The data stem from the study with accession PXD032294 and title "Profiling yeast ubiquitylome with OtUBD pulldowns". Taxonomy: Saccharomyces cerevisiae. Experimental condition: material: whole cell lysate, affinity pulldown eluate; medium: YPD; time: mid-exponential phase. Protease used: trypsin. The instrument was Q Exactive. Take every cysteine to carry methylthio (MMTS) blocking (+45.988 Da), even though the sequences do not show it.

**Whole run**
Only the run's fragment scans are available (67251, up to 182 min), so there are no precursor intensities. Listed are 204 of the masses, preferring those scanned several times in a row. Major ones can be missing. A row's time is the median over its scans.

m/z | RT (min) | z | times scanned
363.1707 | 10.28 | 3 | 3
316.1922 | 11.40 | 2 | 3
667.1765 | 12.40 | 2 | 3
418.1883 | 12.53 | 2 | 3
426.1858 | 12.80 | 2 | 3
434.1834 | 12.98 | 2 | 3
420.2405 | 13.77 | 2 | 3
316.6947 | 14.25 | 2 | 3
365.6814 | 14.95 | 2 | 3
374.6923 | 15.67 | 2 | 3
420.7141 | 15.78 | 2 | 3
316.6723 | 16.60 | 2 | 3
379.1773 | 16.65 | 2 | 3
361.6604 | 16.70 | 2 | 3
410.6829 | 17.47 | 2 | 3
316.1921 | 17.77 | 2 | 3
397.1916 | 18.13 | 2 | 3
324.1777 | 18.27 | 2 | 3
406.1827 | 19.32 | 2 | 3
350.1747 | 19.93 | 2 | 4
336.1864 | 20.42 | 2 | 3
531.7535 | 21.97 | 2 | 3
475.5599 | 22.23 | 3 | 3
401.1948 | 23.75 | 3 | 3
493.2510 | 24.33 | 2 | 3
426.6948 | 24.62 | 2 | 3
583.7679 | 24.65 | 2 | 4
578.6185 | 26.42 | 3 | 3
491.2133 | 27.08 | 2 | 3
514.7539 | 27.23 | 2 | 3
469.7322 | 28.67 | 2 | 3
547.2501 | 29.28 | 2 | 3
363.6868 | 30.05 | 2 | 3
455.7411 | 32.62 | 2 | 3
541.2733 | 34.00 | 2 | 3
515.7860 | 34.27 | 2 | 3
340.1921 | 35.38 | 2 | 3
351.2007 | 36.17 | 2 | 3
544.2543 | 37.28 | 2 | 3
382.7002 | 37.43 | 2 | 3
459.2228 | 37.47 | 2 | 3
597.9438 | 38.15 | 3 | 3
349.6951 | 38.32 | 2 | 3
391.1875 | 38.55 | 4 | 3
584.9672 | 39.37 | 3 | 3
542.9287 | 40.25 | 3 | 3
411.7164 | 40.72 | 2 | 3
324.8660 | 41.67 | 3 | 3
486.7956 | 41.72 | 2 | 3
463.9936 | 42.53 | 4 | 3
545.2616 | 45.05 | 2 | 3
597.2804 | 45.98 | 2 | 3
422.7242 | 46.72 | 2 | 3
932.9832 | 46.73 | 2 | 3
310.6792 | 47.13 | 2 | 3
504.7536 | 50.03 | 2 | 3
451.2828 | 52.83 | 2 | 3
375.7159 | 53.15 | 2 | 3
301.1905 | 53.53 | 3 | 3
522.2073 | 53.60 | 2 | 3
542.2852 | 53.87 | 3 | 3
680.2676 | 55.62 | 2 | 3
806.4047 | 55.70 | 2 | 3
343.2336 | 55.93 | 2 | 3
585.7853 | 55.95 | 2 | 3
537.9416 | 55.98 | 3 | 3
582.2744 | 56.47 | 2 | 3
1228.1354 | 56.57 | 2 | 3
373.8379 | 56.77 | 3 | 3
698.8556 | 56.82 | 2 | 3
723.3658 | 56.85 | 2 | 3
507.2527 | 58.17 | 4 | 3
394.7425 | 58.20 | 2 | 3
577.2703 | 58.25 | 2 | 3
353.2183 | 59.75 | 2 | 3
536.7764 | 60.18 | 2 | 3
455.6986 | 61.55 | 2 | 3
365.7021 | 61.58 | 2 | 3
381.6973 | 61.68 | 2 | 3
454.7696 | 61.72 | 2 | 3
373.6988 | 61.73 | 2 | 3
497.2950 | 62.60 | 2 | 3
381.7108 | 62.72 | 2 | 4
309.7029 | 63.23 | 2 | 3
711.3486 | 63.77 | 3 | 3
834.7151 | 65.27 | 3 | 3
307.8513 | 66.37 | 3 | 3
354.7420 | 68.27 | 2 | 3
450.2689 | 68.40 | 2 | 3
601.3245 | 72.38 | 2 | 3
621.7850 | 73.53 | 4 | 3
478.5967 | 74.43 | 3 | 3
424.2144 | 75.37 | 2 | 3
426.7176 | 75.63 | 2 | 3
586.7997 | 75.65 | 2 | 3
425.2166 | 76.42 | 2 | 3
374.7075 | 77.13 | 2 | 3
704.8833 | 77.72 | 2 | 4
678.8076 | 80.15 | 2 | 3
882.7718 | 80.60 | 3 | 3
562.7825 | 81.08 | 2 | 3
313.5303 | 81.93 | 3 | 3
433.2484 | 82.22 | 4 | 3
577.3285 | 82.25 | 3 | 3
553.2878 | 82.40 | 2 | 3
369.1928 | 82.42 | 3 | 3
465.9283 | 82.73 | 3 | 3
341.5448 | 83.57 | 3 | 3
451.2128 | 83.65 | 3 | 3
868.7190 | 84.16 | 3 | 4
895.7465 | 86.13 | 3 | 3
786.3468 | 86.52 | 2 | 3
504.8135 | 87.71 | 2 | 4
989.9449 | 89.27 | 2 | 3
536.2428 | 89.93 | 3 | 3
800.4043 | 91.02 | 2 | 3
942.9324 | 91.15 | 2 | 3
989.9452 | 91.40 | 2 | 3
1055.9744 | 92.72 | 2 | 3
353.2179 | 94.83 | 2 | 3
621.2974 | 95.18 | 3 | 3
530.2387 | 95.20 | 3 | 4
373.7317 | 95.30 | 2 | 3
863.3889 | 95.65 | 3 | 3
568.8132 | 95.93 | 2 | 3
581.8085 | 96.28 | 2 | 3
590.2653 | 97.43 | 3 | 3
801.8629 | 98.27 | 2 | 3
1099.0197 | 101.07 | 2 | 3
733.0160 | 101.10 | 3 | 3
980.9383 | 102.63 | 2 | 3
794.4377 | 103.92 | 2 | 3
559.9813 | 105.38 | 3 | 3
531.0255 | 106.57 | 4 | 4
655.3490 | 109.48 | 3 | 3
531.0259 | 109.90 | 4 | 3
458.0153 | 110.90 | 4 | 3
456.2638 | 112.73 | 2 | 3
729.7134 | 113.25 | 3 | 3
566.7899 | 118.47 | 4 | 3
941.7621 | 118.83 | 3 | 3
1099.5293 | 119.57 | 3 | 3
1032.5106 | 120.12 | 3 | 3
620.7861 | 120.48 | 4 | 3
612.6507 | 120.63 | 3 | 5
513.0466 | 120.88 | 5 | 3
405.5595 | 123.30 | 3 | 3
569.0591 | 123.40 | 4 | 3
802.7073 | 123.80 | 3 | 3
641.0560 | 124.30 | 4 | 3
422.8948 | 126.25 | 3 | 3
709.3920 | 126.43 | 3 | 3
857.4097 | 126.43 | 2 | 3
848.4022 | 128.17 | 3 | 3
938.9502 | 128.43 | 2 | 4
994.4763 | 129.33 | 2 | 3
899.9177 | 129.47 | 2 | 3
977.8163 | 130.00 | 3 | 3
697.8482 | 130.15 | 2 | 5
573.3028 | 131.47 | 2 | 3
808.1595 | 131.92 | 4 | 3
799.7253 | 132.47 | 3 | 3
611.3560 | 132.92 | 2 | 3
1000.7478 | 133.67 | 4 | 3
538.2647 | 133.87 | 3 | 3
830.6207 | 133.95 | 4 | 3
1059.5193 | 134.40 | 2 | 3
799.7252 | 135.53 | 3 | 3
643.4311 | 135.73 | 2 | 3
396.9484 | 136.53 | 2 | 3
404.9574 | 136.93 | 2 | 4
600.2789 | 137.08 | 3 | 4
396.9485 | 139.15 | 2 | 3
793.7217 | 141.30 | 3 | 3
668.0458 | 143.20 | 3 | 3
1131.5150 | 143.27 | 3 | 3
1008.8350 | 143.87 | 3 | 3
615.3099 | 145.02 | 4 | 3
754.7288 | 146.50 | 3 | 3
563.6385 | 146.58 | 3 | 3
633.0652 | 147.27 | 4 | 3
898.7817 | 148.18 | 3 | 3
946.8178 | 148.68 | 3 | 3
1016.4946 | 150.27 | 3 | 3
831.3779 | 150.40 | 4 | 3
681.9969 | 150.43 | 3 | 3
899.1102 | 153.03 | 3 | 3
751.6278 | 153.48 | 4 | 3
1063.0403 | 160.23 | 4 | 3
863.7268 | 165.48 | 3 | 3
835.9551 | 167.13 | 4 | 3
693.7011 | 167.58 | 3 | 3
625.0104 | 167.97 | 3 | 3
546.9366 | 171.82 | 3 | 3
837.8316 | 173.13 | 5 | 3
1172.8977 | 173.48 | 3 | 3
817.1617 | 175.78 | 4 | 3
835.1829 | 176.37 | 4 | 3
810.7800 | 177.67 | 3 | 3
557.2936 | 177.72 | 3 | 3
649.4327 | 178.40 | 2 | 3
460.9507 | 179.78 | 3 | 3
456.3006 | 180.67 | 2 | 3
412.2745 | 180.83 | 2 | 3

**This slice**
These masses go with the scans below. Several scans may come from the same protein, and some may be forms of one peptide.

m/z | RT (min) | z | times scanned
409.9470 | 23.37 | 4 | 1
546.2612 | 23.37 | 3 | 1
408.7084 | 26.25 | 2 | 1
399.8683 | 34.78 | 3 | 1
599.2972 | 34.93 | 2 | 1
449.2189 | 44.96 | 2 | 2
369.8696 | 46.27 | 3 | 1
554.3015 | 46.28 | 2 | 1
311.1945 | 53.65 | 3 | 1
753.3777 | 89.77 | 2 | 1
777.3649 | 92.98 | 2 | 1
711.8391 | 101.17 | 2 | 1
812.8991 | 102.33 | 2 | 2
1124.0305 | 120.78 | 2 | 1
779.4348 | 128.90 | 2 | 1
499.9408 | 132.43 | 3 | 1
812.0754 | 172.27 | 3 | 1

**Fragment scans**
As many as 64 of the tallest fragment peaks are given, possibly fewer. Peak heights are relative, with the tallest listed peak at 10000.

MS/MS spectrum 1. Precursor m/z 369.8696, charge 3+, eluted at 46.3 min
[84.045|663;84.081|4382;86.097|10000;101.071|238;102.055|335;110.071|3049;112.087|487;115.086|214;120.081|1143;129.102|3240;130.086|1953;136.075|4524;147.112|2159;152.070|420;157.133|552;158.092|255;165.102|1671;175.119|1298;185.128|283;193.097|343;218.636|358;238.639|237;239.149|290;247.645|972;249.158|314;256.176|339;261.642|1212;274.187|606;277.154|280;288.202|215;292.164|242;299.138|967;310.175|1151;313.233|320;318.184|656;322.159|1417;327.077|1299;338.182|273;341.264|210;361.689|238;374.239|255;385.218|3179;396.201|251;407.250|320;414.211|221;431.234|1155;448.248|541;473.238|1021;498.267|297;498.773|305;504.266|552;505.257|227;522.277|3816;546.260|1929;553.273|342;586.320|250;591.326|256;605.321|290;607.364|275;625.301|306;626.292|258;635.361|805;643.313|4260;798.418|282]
Top hit: RLDHIYYK, probability 99%
Assignments:
[84.045|663 [?];84.081|4382 [Imm-K-NH3];86.097|10000 [Imm-L/I];101.071|238 [?];102.055|335 [?];110.071|3049 [Imm-H];112.087|487 [Imm-R-NH3];115.086|214 [?];120.081|1143 [?];129.102|3240 [y1-H2O];130.086|1953 [y1-NH3];136.075|4524 [Imm-Y];147.112|2159 [y1];152.070|420 [?];157.133|552 [?];158.092|255 [?];165.102|1671 [?];175.119|1298 [?];185.128|283 [?];193.097|343 [?];218.636|358 [?];238.639|237 [?];239.149|290 [?];247.645|972 [?];249.158|314 [int IY-CO];256.176|339 [?];261.642|1212 [b4++];274.187|606 [?];277.154|280 [int IY];288.202|215 [?];292.164|242 [y2-H2O];299.138|967 [?];310.175|1151 [y2];313.233|320 [?];318.184|656 [b5++];322.159|1417 [?];327.077|1299 [?];338.182|273 [?];341.264|210 [?];361.689|238 [?];374.239|255 [?];385.218|3179 [b3];396.201|251 [?];407.250|320 [?];414.211|221 [int HIY];431.234|1155 [?];448.248|541 [?];473.238|1021 [y3];498.267|297 [?];498.773|305 [?];504.266|552 [b4-H2O];505.257|227 [?];522.277|3816 [b4];546.260|1929 [?];553.273|342 [?];586.320|250 [y4];591.326|256 [?];605.321|290 [?];607.364|275 [a5];625.301|306 [?];626.292|258 [?];635.361|805 [b5];643.313|4260 [?];798.418|282 [b6]]

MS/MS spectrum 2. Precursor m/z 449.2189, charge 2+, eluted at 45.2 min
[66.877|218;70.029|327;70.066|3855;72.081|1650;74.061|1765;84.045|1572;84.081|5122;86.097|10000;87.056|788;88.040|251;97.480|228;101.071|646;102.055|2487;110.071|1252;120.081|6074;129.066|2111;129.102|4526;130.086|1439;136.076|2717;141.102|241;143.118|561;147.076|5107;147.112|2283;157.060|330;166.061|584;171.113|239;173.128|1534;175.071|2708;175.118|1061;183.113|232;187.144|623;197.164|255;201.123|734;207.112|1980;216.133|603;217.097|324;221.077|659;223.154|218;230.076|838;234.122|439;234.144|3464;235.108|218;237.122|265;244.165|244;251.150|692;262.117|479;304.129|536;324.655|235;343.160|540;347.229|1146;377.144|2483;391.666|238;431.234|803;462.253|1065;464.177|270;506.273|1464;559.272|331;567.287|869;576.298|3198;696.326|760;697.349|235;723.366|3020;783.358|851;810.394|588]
Top hit: SSFNDISK, probability 99%
Assignments:
[66.877|218 [?];70.029|327 [?];70.066|3855 [?];72.081|1650 [?];74.061|1765 [?];84.045|1572 [?];84.081|5122 [Imm-K-NH3];86.097|10000 [Imm-L/I];87.056|788 [Imm-N];88.040|251 [Imm-D];97.480|228 [?];101.071|646 [?];102.055|2487 [?];110.071|1252 [?];120.081|6074 [Imm-F];129.066|2111 [?];129.102|4526 [y1-H2O];130.086|1439 [y1-NH3];136.076|2717 [?];141.102|241 [?];143.118|561 [?];147.076|5107 [a2];147.112|2283 [y1];157.060|330 [b2-H2O];166.061|584 [?];171.113|239 [?];173.128|1534 [int IS-CO];175.071|2708 [b2];175.118|1061 [?];183.113|232 [int IS-H2O];187.144|623 [?];197.164|255 [?];201.123|734 [int IS];207.112|1980 [int SF-CO];216.133|603 [y2-H2O];217.097|324 [int SF-H2O];221.077|659 [?];223.154|218 [?];230.076|838 [int ND];234.122|439 [int FN-CO];234.144|3464 [y2];235.108|218 [int SF];237.122|265 [?];244.165|244 [?];251.150|692 [?];262.117|479 [int FN];304.129|536 [b3-H2O];324.655|235 [?];343.160|540 [int NDI];347.229|1146 [y3];377.144|2483 [int FND];391.666|238 [?];431.234|803 [?];462.253|1065 [y4];464.177|270 [int SFND];506.273|1464 [?];559.272|331 [y5-NH3];567.287|869 [?];576.298|3198 [y5];696.326|760 [?];697.349|235 [?];723.366|3020 [y6];783.358|851 [?];810.394|588 [y7]]

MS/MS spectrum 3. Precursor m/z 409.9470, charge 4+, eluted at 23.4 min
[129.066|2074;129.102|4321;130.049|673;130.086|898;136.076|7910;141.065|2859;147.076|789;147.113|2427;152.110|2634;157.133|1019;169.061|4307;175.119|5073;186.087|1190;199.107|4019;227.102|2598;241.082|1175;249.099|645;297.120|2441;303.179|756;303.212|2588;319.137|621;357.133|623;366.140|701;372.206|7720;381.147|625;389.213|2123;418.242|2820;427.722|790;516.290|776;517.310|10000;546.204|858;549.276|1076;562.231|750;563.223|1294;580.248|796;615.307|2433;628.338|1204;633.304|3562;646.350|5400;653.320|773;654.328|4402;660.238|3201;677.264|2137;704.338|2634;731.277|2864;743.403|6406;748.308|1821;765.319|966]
Top hit: EGQEHNAQPEVDRK, probability 90%
Assignments:
[129.066|2074 [?];129.102|4321 [y1-H2O];130.049|673 [?];130.086|898 [y1-NH3];136.076|7910 [?];141.065|2859 [?];147.076|789 [?];147.113|2427 [y1];152.110|2634 [y2++];157.133|1019 [?];169.061|4307 [b2-H2O];175.119|5073 [?];186.087|1190 [int GQ];199.107|4019 [int PE-CO];227.102|2598 [int PE];241.082|1175 [?];249.099|645 [?];297.120|2441 [b3-H2O];303.179|756 [?];303.212|2588 [y2];319.137|621 [?];357.133|623 [?];366.140|701 [?];372.206|7720 [y6++];381.147|625 [?];389.213|2123 [?];418.242|2820 [y3];427.722|790 [y7-NH3++];516.290|776 [?];517.310|10000 [y4];546.204|858 [?];549.276|1076 [?];562.231|750 [?];563.223|1294 [b5-H2O];580.248|796 [?];615.307|2433 [?];628.338|1204 [y5-H2O];633.304|3562 [?];646.350|5400 [y5];653.320|773 [?];654.328|4402 [?];660.238|3201 [?];677.264|2137 [b6-H2O];704.338|2634 [?];731.277|2864 [?];743.403|6406 [y6];748.308|1821 [b7-H2O];765.319|966 [?]]

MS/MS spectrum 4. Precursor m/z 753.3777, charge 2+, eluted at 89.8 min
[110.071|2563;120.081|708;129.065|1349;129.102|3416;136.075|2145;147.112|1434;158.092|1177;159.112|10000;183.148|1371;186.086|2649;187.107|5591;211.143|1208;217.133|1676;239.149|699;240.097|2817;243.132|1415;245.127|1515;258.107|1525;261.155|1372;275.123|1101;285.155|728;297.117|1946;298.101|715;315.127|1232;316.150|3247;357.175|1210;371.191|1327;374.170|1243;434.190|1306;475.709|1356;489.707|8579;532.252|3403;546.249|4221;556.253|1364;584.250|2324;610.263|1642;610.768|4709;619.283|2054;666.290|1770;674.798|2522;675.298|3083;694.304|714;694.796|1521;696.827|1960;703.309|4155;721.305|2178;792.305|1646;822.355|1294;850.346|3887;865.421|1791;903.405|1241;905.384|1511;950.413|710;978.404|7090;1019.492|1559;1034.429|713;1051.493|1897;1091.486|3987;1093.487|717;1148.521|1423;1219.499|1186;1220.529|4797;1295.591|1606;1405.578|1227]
Top hit: LPFESEEAQTLNK, probability 90%
Assignments:
[110.071|2563 [?];120.081|708 [Imm-F];129.065|1349 [?];129.102|3416 [y1-H2O];136.075|2145 [?];147.112|1434 [y1];158.092|1177 [?];159.112|10000 [?];183.148|1371 [a2];186.086|2649 [?];187.107|5591 [?];211.143|1208 [b2];217.133|1676 [?];239.149|699 [?];240.097|2817 [?];243.132|1415 [?];245.127|1515 [?];258.107|1525 [?];261.155|1372 [y2];275.123|1101 [?];285.155|728 [?];297.117|1946 [?];298.101|715 [?];315.127|1232 [?];316.150|3247 [?];357.175|1210 [?];371.191|1327 [?];374.170|1243 [?];434.190|1306 [?];475.709|1356 [?];489.707|8579 [?];532.252|3403 [?];546.249|4221 [?];556.253|1364 [?];584.250|2324 [?];610.263|1642 [?];610.768|4709 [?];619.283|2054 [?];666.290|1770 [?];674.798|2522 [?];675.298|3083 [?];694.304|714 [?];694.796|1521 [?];696.827|1960 [y12++];703.309|4155 [?];721.305|2178 [?];792.305|1646 [?];822.355|1294 [?];850.346|3887 [?];865.421|1791 [?];903.405|1241 [b8];905.384|1511 [?];950.413|710 [?];978.404|7090 [?];1019.492|1559 [y9];1034.429|713 [?];1051.493|1897 [?];1091.486|3987 [?];1093.487|717 [?];1148.521|1423 [y10];1219.499|1186 [?];1220.529|4797 [?];1295.591|1606 [y11];1405.578|1227 [?]]

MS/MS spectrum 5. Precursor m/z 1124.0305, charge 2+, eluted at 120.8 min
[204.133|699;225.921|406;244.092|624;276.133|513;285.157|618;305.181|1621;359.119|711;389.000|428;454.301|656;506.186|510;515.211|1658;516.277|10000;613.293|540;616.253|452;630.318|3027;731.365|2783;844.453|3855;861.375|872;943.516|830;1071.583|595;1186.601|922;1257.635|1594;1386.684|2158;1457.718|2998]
Top hit: GVQDDFQAEADQVLTNPNTGK, probability 99%
Assignments:
[204.133|699 [y2];225.921|406 [?];244.092|624 [int QD];276.133|513 [int FQ];285.157|618 [b3];305.181|1621 [y3];359.119|711 [int QDD];389.000|428 [?];454.301|656 [?];506.186|510 [int QDDF];515.211|1658 [b5];516.277|10000 [y5];613.293|540 [y6-NH3];616.253|452 [?];630.318|3027 [y6];731.365|2783 [y7];844.453|3855 [y8];861.375|872 [b8];943.516|830 [y9];1071.583|595 [y10];1186.601|922 [y11];1257.635|1594 [y12];1386.684|2158 [y13];1457.718|2998 [y14]]

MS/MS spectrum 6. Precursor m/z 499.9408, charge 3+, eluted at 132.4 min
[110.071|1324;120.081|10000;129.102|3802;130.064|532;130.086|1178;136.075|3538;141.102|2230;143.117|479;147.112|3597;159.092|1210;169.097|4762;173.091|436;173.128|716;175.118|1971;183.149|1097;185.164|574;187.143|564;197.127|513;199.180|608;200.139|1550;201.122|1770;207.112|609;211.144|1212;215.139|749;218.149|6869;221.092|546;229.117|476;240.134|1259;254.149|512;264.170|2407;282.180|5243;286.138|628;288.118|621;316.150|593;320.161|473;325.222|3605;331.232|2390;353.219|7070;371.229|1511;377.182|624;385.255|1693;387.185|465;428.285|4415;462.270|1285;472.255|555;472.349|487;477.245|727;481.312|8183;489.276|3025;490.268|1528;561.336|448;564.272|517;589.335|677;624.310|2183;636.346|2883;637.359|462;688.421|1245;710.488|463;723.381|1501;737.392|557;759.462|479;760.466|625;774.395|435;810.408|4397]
Top hit: VGIYGVVSSFNTVR, probability 99%
Assignments:
[110.071|1324 [?];120.081|10000 [Imm-F];129.102|3802 [a2];130.064|532 [?];130.086|1178 [?];136.075|3538 [Imm-Y];141.102|2230 [?];143.117|479 [?];147.112|3597 [?];159.092|1210 [?];169.097|4762 [?];173.091|436 [?];173.128|716 [?];175.118|1971 [y1];183.149|1097 [?];185.164|574 [?];187.143|564 [?];197.127|513 [?];199.180|608 [?];200.139|1550 [?];201.122|1770 [?];207.112|609 [?];211.144|1212 [?];215.139|749 [?];218.149|6869 [?];221.092|546 [?];229.117|476 [?];240.134|1259 [?];254.149|512 [?];264.170|2407 [?];282.180|5243 [?];286.138|628 [?];288.118|621 [?];316.150|593 [?];320.161|473 [int YGV];325.222|3605 [?];331.232|2390 [?];353.219|7070 [?];371.229|1511 [?];377.182|624 [?];385.255|1693 [?];387.185|465 [?];428.285|4415 [?];462.270|1285 [a5];472.255|555 [b5-H2O];472.349|487 [?];477.245|727 [?];481.312|8183 [?];489.276|3025 [y4];490.268|1528 [b5];561.336|448 [a6];564.272|517 [?];589.335|677 [b6];624.310|2183 [?];636.346|2883 [y5];637.359|462 [?];688.421|1245 [?];710.488|463 [?];723.381|1501 [y6];737.392|557 [?];759.462|479 [?];760.466|625 [?];774.395|435 [?];810.408|4397 [y7]]

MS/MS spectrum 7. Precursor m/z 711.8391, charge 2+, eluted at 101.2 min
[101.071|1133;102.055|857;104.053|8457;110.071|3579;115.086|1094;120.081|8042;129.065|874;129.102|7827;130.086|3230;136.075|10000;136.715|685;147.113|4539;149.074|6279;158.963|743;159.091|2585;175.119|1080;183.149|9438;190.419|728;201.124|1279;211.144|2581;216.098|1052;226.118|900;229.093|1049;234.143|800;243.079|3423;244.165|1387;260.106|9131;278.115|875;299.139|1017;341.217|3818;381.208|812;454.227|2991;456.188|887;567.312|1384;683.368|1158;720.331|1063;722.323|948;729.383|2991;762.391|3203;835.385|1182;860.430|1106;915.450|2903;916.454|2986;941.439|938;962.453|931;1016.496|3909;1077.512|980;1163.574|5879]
Top hit: MQFTGYQISGYK, probability 99%
Assignments:
[101.071|1133 [Imm-Q];102.055|857 [?];104.053|8457 [Imm-M];110.071|3579 [?];115.086|1094 [?];120.081|8042 [Imm-F];129.065|874 [?];129.102|7827 [y1-H2O];130.086|3230 [y1-NH3];136.075|10000 [Imm-Y];136.715|685 [?];147.113|4539 [y1];149.074|6279 [?];158.963|743 [?];159.091|2585 [?];175.119|1080 [?];183.149|9438 [?];190.419|728 [?];201.124|1279 [int IS];211.144|2581 [?];216.098|1052 [?];226.118|900 [?];229.093|1049 [?];234.143|800 [?];243.079|3423 [b2-NH3];244.165|1387 [?];260.106|9131 [b2];278.115|875 [?];299.139|1017 [?];341.217|3818 [?];381.208|812 [?];454.227|2991 [y4];456.188|887 [?];567.312|1384 [y5];683.368|1158 [?];720.331|1063 [?];722.323|948 [?];729.383|2991 [?];762.391|3203 [?];835.385|1182 [?];860.430|1106 [?];915.450|2903 [y8];916.454|2986 [y8 isotope];941.439|938 [?];962.453|931 [?];1016.496|3909 [y9];1077.512|980 [?];1163.574|5879 [y10]]

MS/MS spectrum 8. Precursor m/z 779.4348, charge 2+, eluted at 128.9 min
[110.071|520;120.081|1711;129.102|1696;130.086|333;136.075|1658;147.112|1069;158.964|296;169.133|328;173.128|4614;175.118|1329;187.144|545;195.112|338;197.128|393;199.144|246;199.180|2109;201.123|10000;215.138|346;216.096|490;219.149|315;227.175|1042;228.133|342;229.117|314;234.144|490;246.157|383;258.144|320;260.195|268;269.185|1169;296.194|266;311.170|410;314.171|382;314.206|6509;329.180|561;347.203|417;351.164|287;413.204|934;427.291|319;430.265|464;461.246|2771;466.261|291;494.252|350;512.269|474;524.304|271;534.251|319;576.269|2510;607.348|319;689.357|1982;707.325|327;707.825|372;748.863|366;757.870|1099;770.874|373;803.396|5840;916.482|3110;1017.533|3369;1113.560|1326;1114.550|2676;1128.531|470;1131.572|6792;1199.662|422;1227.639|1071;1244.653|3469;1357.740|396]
Top hit: SLLLNTLNIDNTAR, probability 99%
Assignments:
[110.071|520 [?];120.081|1711 [?];129.102|1696 [?];130.086|333 [?];136.075|1658 [?];147.112|1069 [?];158.964|296 [?];169.133|328 [?];173.128|4614 [a2];175.118|1329 [y1];187.144|545 [int TL-CO];195.112|338 [?];197.128|393 [int TL-H2O];199.144|246 [?];199.180|2109 [int LL-CO];201.123|10000 [b2];215.138|346 [int TL];216.096|490 [int NT];219.149|315 [?];227.175|1042 [int LL];228.133|342 [int LN];229.117|314 [int ID];234.144|490 [?];246.157|383 [y2];258.144|320 [?];260.195|268 [?];269.185|1169 [?];296.194|266 [b3-H2O];311.170|410 [int LNT-H2O];314.171|382 [?];314.206|6509 [b3];329.180|561 [int LNT];347.203|417 [y3];351.164|287 [?];413.204|934 [?];427.291|319 [b4];430.265|464 [?];461.246|2771 [y4];466.261|291 [?];494.252|350 [?];512.269|474 [?];524.304|271 [b5-NH3];534.251|319 [?];576.269|2510 [y5];607.348|319 [?];689.357|1982 [y6];707.325|327 [?];707.825|372 [?];748.863|366 [?];757.870|1099 [?];770.874|373 [?];803.396|5840 [y7];916.482|3110 [y8];1017.533|3369 [y9];1113.560|1326 [y10-H2O];1114.550|2676 [y10-NH3];1128.531|470 [?];1131.572|6792 [y10];1199.662|422 [?];1227.639|1071 [y11-NH3];1244.653|3469 [y11];1357.740|396 [y12]]

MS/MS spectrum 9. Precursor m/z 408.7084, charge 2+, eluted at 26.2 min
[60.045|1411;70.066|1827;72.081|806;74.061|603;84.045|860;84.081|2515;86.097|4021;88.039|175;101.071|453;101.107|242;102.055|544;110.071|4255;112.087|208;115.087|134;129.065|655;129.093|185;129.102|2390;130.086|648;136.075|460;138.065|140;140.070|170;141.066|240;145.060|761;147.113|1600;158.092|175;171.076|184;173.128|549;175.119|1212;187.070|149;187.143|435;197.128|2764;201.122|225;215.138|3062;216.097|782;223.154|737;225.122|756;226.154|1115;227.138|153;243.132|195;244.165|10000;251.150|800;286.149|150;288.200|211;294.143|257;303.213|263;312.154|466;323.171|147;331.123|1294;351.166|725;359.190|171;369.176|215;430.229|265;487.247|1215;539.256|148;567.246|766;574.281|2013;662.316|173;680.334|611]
Top hit: ELSGADPK, probability 75%; EISGADPK, probability 20%
Leucine and isoleucine cannot be told apart here.
Assignments (first sequence):
[60.045|1411 [Imm-S];70.066|1827 [Imm-P];72.081|806 [?];74.061|603 [?];84.045|860 [Imm-E-H2O];84.081|2515 [Imm-K-NH3];86.097|4021 [Imm-L/I];88.039|175 [Imm-D];101.071|453 [int GA-CO];101.107|242 [Imm-K];102.055|544 [a1];110.071|4255 [?];112.087|208 [?];115.087|134 [?];129.065|655 [int GA];129.093|185 [?];129.102|2390 [y1-H2O];130.086|648 [y1-NH3];136.075|460 [?];138.065|140 [?];140.070|170 [?];141.066|240 [?];145.060|761 [int SG];147.113|1600 [y1];158.092|175 [?];171.076|184 [?];173.128|549 [int LS-CO];175.119|1212 [?];187.070|149 [int AD];187.143|435 [?];197.128|2764 [?];201.122|225 [int LS];215.138|3062 [a2];216.097|782 [int SGA];223.154|737 [?];225.122|756 [b2-H2O];226.154|1115 [y2-H2O];227.138|153 [y2-NH3];243.132|195 [b2];244.165|10000 [y2];251.150|800 [?];286.149|150 [?];288.200|211 [?];294.143|257 [?];303.213|263 [?];312.154|466 [b3-H2O];323.171|147 [?];331.123|1294 [int SGAD];351.166|725 [?];359.190|171 [y3];369.176|215 [b4-H2O];430.229|265 [y4];487.247|1215 [y5];539.256|148 [?];567.246|766 [?];574.281|2013 [y6];662.316|173 [?];680.334|611 [?]]

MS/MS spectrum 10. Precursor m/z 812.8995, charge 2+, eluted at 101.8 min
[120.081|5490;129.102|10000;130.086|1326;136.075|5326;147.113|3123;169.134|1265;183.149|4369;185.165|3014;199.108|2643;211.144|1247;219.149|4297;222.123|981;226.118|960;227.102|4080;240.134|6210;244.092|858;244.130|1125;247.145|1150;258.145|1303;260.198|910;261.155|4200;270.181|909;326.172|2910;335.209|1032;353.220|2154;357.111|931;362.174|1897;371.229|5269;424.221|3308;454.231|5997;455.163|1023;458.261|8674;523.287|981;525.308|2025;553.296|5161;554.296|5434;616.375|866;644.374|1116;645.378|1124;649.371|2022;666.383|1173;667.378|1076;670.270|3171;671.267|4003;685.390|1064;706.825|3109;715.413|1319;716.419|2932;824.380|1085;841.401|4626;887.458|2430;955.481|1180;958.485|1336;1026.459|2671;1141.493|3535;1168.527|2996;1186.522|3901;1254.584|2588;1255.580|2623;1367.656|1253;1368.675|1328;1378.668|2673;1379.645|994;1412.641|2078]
Top hit: EKLLDEMQDVYNK, probability 99%
Assignments:
[120.081|5490 [?];129.102|10000 [y1-H2O];130.086|1326 [y1-NH3];136.075|5326 [Imm-Y];147.113|3123 [y1];169.134|1265 [?];183.149|4369 [?];185.165|3014 [?];199.108|2643 [?];211.144|1247 [?];219.149|4297 [?];222.123|981 [?];226.118|960 [?];227.102|4080 [?];240.134|6210 [b2-H2O];244.092|858 [?];244.130|1125 [y2-NH3];247.145|1150 [?];258.145|1303 [b2];260.198|910 [?];261.155|4200 [y2];270.181|909 [?];326.172|2910 [?];335.209|1032 [?];353.220|2154 [b3-H2O];357.111|931 [?];362.174|1897 [?];371.229|5269 [b3];424.221|3308 [y3];454.231|5997 [?];455.163|1023 [?];458.261|8674 [?];523.287|981 [y4];525.308|2025 [?];553.296|5161 [?];554.296|5434 [?];616.375|866 [?];644.374|1116 [?];645.378|1124 [?];649.371|2022 [?];666.383|1173 [?];667.378|1076 [?];670.270|3171 [?];671.267|4003 [?];685.390|1064 [?];706.825|3109 [?];715.413|1319 [?];716.419|2932 [?];824.380|1085 [?];841.401|4626 [b7-H2O];887.458|2430 [?];955.481|1180 [?];958.485|1336 [?];1026.459|2671 [y8];1141.493|3535 [y9];1168.527|2996 [?];1186.522|3901 [?];1254.584|2588 [y10];1255.580|2623 [y10 isotope];1367.656|1253 [y11];1368.675|1328 [?];1378.668|2673 [?];1379.645|994 [?];1412.641|2078 [?]]

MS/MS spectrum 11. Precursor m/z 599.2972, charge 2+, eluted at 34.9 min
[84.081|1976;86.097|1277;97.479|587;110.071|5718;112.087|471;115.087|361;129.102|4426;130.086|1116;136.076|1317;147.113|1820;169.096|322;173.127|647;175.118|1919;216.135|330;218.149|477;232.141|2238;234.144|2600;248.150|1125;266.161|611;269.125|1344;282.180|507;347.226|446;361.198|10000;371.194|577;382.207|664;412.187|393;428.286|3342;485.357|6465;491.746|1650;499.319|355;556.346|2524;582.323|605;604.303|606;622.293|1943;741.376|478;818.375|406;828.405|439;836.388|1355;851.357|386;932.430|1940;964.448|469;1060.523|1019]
Top hit: HKDGSYYLSK, probability 99%
Assignments:
[84.081|1976 [Imm-K-NH3];86.097|1277 [Imm-L/I];97.479|587 [?];110.071|5718 [Imm-H];112.087|471 [?];115.087|361 [?];129.102|4426 [y1-H2O];130.086|1116 [y1-NH3];136.076|1317 [Imm-Y];147.113|1820 [y1];169.096|322 [?];173.127|647 [?];175.118|1919 [?];216.135|330 [y2-H2O];218.149|477 [?];232.141|2238 [?];234.144|2600 [y2];248.150|1125 [b2-H2O];266.161|611 [b2];269.125|1344 [?];282.180|507 [?];347.226|446 [y3];361.198|10000 [?];371.194|577 [?];382.207|664 [?];412.187|393 [?];428.286|3342 [?];485.357|6465 [?];491.746|1650 [?];499.319|355 [?];556.346|2524 [?];582.323|605 [?];604.303|606 [?];622.293|1943 [?];741.376|478 [?];818.375|406 [?];828.405|439 [?];836.388|1355 [?];851.357|386 [b7];932.430|1940 [y8];964.448|469 [b8];1060.523|1019 [y9]]

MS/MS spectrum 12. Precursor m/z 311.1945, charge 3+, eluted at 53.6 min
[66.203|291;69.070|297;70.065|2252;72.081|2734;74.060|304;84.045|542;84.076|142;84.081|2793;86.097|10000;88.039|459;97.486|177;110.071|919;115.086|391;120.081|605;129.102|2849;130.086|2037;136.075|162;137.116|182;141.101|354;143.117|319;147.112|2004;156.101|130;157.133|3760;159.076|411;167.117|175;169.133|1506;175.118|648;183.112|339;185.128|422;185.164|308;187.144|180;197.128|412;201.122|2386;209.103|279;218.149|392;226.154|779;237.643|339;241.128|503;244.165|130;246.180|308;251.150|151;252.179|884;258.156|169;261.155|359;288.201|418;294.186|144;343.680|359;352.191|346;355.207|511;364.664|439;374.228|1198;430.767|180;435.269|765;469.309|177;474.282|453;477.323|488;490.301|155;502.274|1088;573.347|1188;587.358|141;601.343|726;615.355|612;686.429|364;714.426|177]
Top hit: ALTRPFVK, probability 99%
Assignments:
[66.203|291 [?];69.070|297 [?];70.065|2252 [Imm-P];72.081|2734 [Imm-V];74.060|304 [y1++];84.045|542 [?];84.076|142 [?];84.081|2793 [Imm-K-NH3];86.097|10000 [Imm-L/I];88.039|459 [?];97.486|177 [?];110.071|919 [?];115.086|391 [?];120.081|605 [Imm-F];129.102|2849 [y1-H2O];130.086|2037 [y1-NH3];136.075|162 [?];137.116|182 [?];141.101|354 [?];143.117|319 [?];147.112|2004 [y1];156.101|130 [?];157.133|3760 [a2];159.076|411 [?];167.117|175 [b2-H2O];169.133|1506 [?];175.118|648 [?];183.112|339 [?];185.128|422 [b2];185.164|308 [?];187.144|180 [?];197.128|412 [y3++];201.122|2386 [?];209.103|279 [?];218.149|392 [?];226.154|779 [?];237.643|339 [?];241.128|503 [?];244.165|130 [?];246.180|308 [y2];251.150|151 [?];252.179|884 [?];258.156|169 [int TR];261.155|359 [?];288.201|418 [?];294.186|144 [?];343.680|359 [?];352.191|346 [?];355.207|511 [int TRP];364.664|439 [?];374.228|1198 [y6++];430.767|180 [y7++];435.269|765 [?];469.309|177 [?];474.282|453 [?];477.323|488 [?];490.301|155 [y4];502.274|1088 [int TRPF];573.347|1188 [?];587.358|141 [?];601.343|726 [?];615.355|612 [?];686.429|364 [?];714.426|177 [?]]

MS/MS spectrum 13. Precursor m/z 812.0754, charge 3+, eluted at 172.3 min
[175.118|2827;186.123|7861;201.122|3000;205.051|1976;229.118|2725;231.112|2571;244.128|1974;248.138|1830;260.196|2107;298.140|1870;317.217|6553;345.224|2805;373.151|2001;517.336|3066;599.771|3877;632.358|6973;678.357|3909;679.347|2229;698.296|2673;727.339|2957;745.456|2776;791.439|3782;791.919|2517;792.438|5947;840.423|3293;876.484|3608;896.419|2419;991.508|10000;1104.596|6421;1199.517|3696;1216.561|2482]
Top hit: QFDKPQLEDDLLDMIDSLGKL with an M+1 precursor, probability 50%; QFDKPQ[Deamidated]LEDDLLDMIDSLGKL, probability 30%; Q[Deamidated]FDKPQLEDDLLDMIDSLGKL, probability 10%
Either deamidation, or the instrument picked a heavier isotope.
Assignments (first sequence):
[175.118|2827 [?];186.123|7861 [int GK];201.122|3000 [int SL];205.051|1976 [?];229.118|2725 [int DL];231.112|2571 [?];244.128|1974 [int DK];248.138|1830 [a2];260.196|2107 [y2];298.140|1870 [?];317.217|6553 [y3];345.224|2805 [?];373.151|2001 [b3-H2O];517.336|3066 [y5];599.771|3877 [b10-H2O++];632.358|6973 [y6];678.357|3909 [?];679.347|2229 [?];698.296|2673 [int PQLEDD];727.339|2957 [b6-NH3];745.456|2776 [y7];791.439|3782 [?];791.919|2517 [?];792.438|5947 [?];840.423|3293 [b7-NH3];876.484|3608 [y8];896.419|2419 [?];991.508|10000 [y9];1104.596|6421 [y10];1199.517|3696 [b10-NH3];1216.561|2482 [b10]]

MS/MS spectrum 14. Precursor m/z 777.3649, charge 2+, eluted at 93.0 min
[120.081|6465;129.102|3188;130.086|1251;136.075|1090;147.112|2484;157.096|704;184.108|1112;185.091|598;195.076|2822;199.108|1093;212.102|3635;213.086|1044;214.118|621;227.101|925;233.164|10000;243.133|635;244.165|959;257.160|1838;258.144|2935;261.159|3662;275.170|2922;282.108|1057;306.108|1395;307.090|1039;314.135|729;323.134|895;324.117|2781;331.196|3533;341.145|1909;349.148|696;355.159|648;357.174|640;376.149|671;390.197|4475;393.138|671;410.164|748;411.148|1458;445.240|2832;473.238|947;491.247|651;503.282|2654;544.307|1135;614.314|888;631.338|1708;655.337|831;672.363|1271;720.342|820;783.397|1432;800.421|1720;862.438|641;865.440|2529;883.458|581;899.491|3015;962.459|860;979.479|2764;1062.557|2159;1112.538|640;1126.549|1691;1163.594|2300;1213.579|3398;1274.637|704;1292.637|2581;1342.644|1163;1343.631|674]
Top hit: NPESFNSFQIDQK, probability 99%
Assignments:
[120.081|6465 [Imm-F];129.102|3188 [y1-H2O];130.086|1251 [y1-NH3];136.075|1090 [?];147.112|2484 [y1];157.096|704 [?];184.108|1112 [a2];185.091|598 [?];195.076|2822 [b2-NH3];199.108|1093 [int PE-CO];212.102|3635 [b2];213.086|1044 [?];214.118|621 [?];227.101|925 [int PE];233.164|10000 [?];243.133|635 [?];244.165|959 [?];257.160|1838 [y2-H2O];258.144|2935 [y2-NH3];261.159|3662 [?];275.170|2922 [y2];282.108|1057 [?];306.108|1395 [?];307.090|1039 [?];314.135|729 [int PES];323.134|895 [b3-H2O];324.117|2781 [b3-NH3];331.196|3533 [?];341.145|1909 [b3];349.148|696 [int SFN];355.159|648 [?];357.174|640 [int QID];376.149|671 [?];390.197|4475 [y3];393.138|671 [?];410.164|748 [b4-H2O];411.148|1458 [b4-NH3];445.240|2832 [?];473.238|947 [?];491.247|651 [?];503.282|2654 [y4];544.307|1135 [?];614.314|888 [y5-NH3];631.338|1708 [y5];655.337|831 [?];672.363|1271 [?];720.342|820 [y12++];783.397|1432 [?];800.421|1720 [?];862.438|641 [?];865.440|2529 [y7];883.458|581 [?];899.491|3015 [?];962.459|860 [y8-NH3];979.479|2764 [y8];1062.557|2159 [?];1112.538|640 [?];1126.549|1691 [y9];1163.594|2300 [?];1213.579|3398 [y10];1274.637|704 [?];1292.637|2581 [?];1342.644|1163 [?];1343.631|674 [?]]

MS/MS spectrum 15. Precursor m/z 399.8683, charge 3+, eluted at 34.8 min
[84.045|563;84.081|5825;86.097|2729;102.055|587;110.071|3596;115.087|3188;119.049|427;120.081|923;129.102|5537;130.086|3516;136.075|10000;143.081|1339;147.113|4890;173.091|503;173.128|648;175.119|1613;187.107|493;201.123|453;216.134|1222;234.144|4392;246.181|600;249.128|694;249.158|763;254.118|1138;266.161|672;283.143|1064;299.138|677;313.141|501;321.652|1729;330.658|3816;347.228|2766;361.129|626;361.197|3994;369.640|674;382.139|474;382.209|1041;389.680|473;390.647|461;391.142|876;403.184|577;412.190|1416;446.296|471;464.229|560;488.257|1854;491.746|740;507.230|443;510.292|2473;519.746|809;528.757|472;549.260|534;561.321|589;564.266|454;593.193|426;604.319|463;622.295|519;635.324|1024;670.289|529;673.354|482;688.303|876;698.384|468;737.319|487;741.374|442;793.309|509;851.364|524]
The same neutral mass as scan 11, in a different charge state and at about the same time. The peaks in common include scan 11's b2, b7, y1, y2 and y3.
Top hit: HKDGSYYLSK, probability 99%
Assignments:
[84.045|563 [?];84.081|5825 [Imm-K-NH3];86.097|2729 [Imm-L/I];102.055|587 [?];110.071|3596 [Imm-H];115.087|3188 [?];119.049|427 [?];120.081|923 [?];129.102|5537 [y1-H2O];130.086|3516 [y1-NH3];136.075|10000 [Imm-Y];143.081|1339 [?];147.113|4890 [y1];173.091|503 [?];173.128|648 [int LS-CO];175.119|1613 [?];187.107|493 [?];201.123|453 [int LS];216.134|1222 [y2-H2O];234.144|4392 [y2];246.181|600 [?];249.128|694 [?];249.158|763 [?];254.118|1138 [b5-H2O++];266.161|672 [b2];283.143|1064 [?];299.138|677 [?];313.141|501 [?];321.652|1729 [?];330.658|3816 [?];347.228|2766 [y3];361.129|626 [?];361.197|3994 [?];369.640|674 [?];382.139|474 [?];382.209|1041 [?];389.680|473 [?];390.647|461 [?];391.142|876 [?];403.184|577 [?];412.190|1416 [?];446.296|471 [?];464.229|560 [?];488.257|1854 [?];491.746|740 [?];507.230|443 [b5-H2O];510.292|2473 [y4];519.746|809 [?];528.757|472 [?];549.260|534 [?];561.321|589 [?];564.266|454 [?];593.193|426 [?];604.319|463 [?];622.295|519 [?];635.324|1024 [?];670.289|529 [b6-H2O];673.354|482 [y5];688.303|876 [b6];698.384|468 [?];737.319|487 [?];741.374|442 [?];793.309|509 [?];851.364|524 [b7]]

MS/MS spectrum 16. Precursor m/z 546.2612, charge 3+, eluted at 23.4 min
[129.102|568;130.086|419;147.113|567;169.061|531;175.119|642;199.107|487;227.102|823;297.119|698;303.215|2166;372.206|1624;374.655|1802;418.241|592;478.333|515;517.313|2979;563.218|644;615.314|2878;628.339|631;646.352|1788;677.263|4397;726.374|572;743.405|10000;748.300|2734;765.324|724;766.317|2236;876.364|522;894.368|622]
Same neutral mass as scan 3, in a different charge state and at about the same time. Recurring here: scan 3's y1, y2, y3, y4, y5, y6 and y6++.
Top hit: EGQEHNAQPEVDRK, probability 99%
Assignments:
[129.102|568 [y1-H2O];130.086|419 [y1-NH3];147.113|567 [y1];169.061|531 [b2-H2O];175.119|642 [?];199.107|487 [int PE-CO];227.102|823 [int PE];297.119|698 [b3-H2O];303.215|2166 [y2];372.206|1624 [y6++];374.655|1802 [b7-H2O++];418.241|592 [y3];478.333|515 [?];517.313|2979 [y4];563.218|644 [b5-H2O];615.314|2878 [?];628.339|631 [y5-H2O];646.352|1788 [y5];677.263|4397 [b6-H2O];726.374|572 [y6-NH3];743.405|10000 [y6];748.300|2734 [b7-H2O];765.324|724 [?];766.317|2236 [b7];876.364|522 [b8-H2O];894.368|622 [b8]]

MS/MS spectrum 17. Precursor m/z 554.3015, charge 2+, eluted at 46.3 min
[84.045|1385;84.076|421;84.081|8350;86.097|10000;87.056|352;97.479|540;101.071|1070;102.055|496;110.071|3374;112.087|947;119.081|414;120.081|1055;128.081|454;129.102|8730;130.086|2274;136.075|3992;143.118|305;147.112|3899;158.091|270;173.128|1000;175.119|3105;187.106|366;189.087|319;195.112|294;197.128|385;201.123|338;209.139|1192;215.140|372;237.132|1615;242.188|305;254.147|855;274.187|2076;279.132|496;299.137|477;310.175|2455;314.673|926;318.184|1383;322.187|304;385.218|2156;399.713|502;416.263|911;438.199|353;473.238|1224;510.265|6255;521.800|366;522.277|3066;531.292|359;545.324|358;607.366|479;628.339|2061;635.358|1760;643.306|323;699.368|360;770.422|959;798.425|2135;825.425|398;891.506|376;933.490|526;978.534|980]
Same neutral mass as scan 1, at another charge and at about the same time. Recurring here: that scan's b3, b4, b5, b5++, b6, y1, y2 and y3.
Top hit: RLDHIYYK, probability 98%
Assignments:
[84.045|1385 [?];84.076|421 [?];84.081|8350 [Imm-K-NH3];86.097|10000 [Imm-L/I];87.056|352 [?];97.479|540 [?];101.071|1070 [?];102.055|496 [?];110.071|3374 [Imm-H];112.087|947 [Imm-R-NH3];119.081|414 [?];120.081|1055 [?];128.081|454 [?];129.102|8730 [y1-H2O];130.086|2274 [y1-NH3];136.075|3992 [Imm-Y];143.118|305 [?];147.112|3899 [y1];158.091|270 [?];173.128|1000 [?];175.119|3105 [?];187.106|366 [?];189.087|319 [?];195.112|294 [?];197.128|385 [?];201.123|338 [?];209.139|1192 [?];215.140|372 [?];237.132|1615 [?];242.188|305 [?];254.147|855 [?];274.187|2076 [?];279.132|496 [?];299.137|477 [?];310.175|2455 [y2];314.673|926 [?];318.184|1383 [b5++];322.187|304 [?];385.218|2156 [b3];399.713|502 [b6++];416.263|911 [?];438.199|353 [?];473.238|1224 [y3];510.265|6255 [?];521.800|366 [?];522.277|3066 [b4];531.292|359 [?];545.324|358 [?];607.366|479 [a5];628.339|2061 [?];635.358|1760 [b5];643.306|323 [?];699.368|360 [?];770.422|959 [?];798.425|2135 [b6];825.425|398 [?];891.506|376 [?];933.490|526 [?];978.534|980 [?]]

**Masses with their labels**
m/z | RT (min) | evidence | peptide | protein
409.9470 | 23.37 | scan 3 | EGQEHNAQPEVDRK | FSH3
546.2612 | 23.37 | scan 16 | EGQEHNAQPEVDRK | FSH3
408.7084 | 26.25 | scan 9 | ELSGADPK (I or L uncertain) | GRX3
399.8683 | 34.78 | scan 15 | HKDGSYYLSK | HXT3
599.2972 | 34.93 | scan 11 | HKDGSYYLSK | HXT3
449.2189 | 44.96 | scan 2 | SSFNDISK | NIP1
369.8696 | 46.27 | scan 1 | RLDHIYYK | NIP1
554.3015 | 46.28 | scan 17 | RLDHIYYK | NIP1
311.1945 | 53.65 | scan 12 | ALTRPFVK | NIP1
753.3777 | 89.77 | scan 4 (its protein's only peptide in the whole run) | LPFESEEAQTLNK | RNR3 (rests on one peptide)
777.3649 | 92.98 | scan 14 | NPESFNSFQIDQK | FSH3
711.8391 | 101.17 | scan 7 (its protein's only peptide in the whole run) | MQFTGYQISGYK | VID24 (rests on one peptide)
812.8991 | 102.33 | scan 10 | EKLLDEMQDVYNK | NIP1
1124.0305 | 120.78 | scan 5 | GVQDDFQAEADQVLTNPNTGK | HXT3
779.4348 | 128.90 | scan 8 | SLLLNTLNIDNTAR | BRN1
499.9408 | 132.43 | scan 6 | VGIYGVVSSFNTVR | RTG2
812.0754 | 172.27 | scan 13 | QFDKPQLEDDLLDMIDSLGKL with an M+1 precursor (uncertain) | FSH3

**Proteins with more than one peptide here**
- Scans 1, 2, 10, 12 and 17: 4 peptides of Eukaryotic translation initiation factor 3 subunit C (NIP1, P32497). These scans cover residues 117-129, 320-327 and 428-443 of its 812 residues.
- Scans 3, 13, 14 and 16: 3 peptides of Family of serine hydrolases 3 (FSH3, Q99369). These scans cover residues 83-95 and 232-266 of its 266 residues.
- Scans 5, 11 and 15: 2 peptides of Low-affinity glucose transporter HXT3 (HXT3, P32466). These scans cover residues 36-56 and 100-109 of its 567 residues.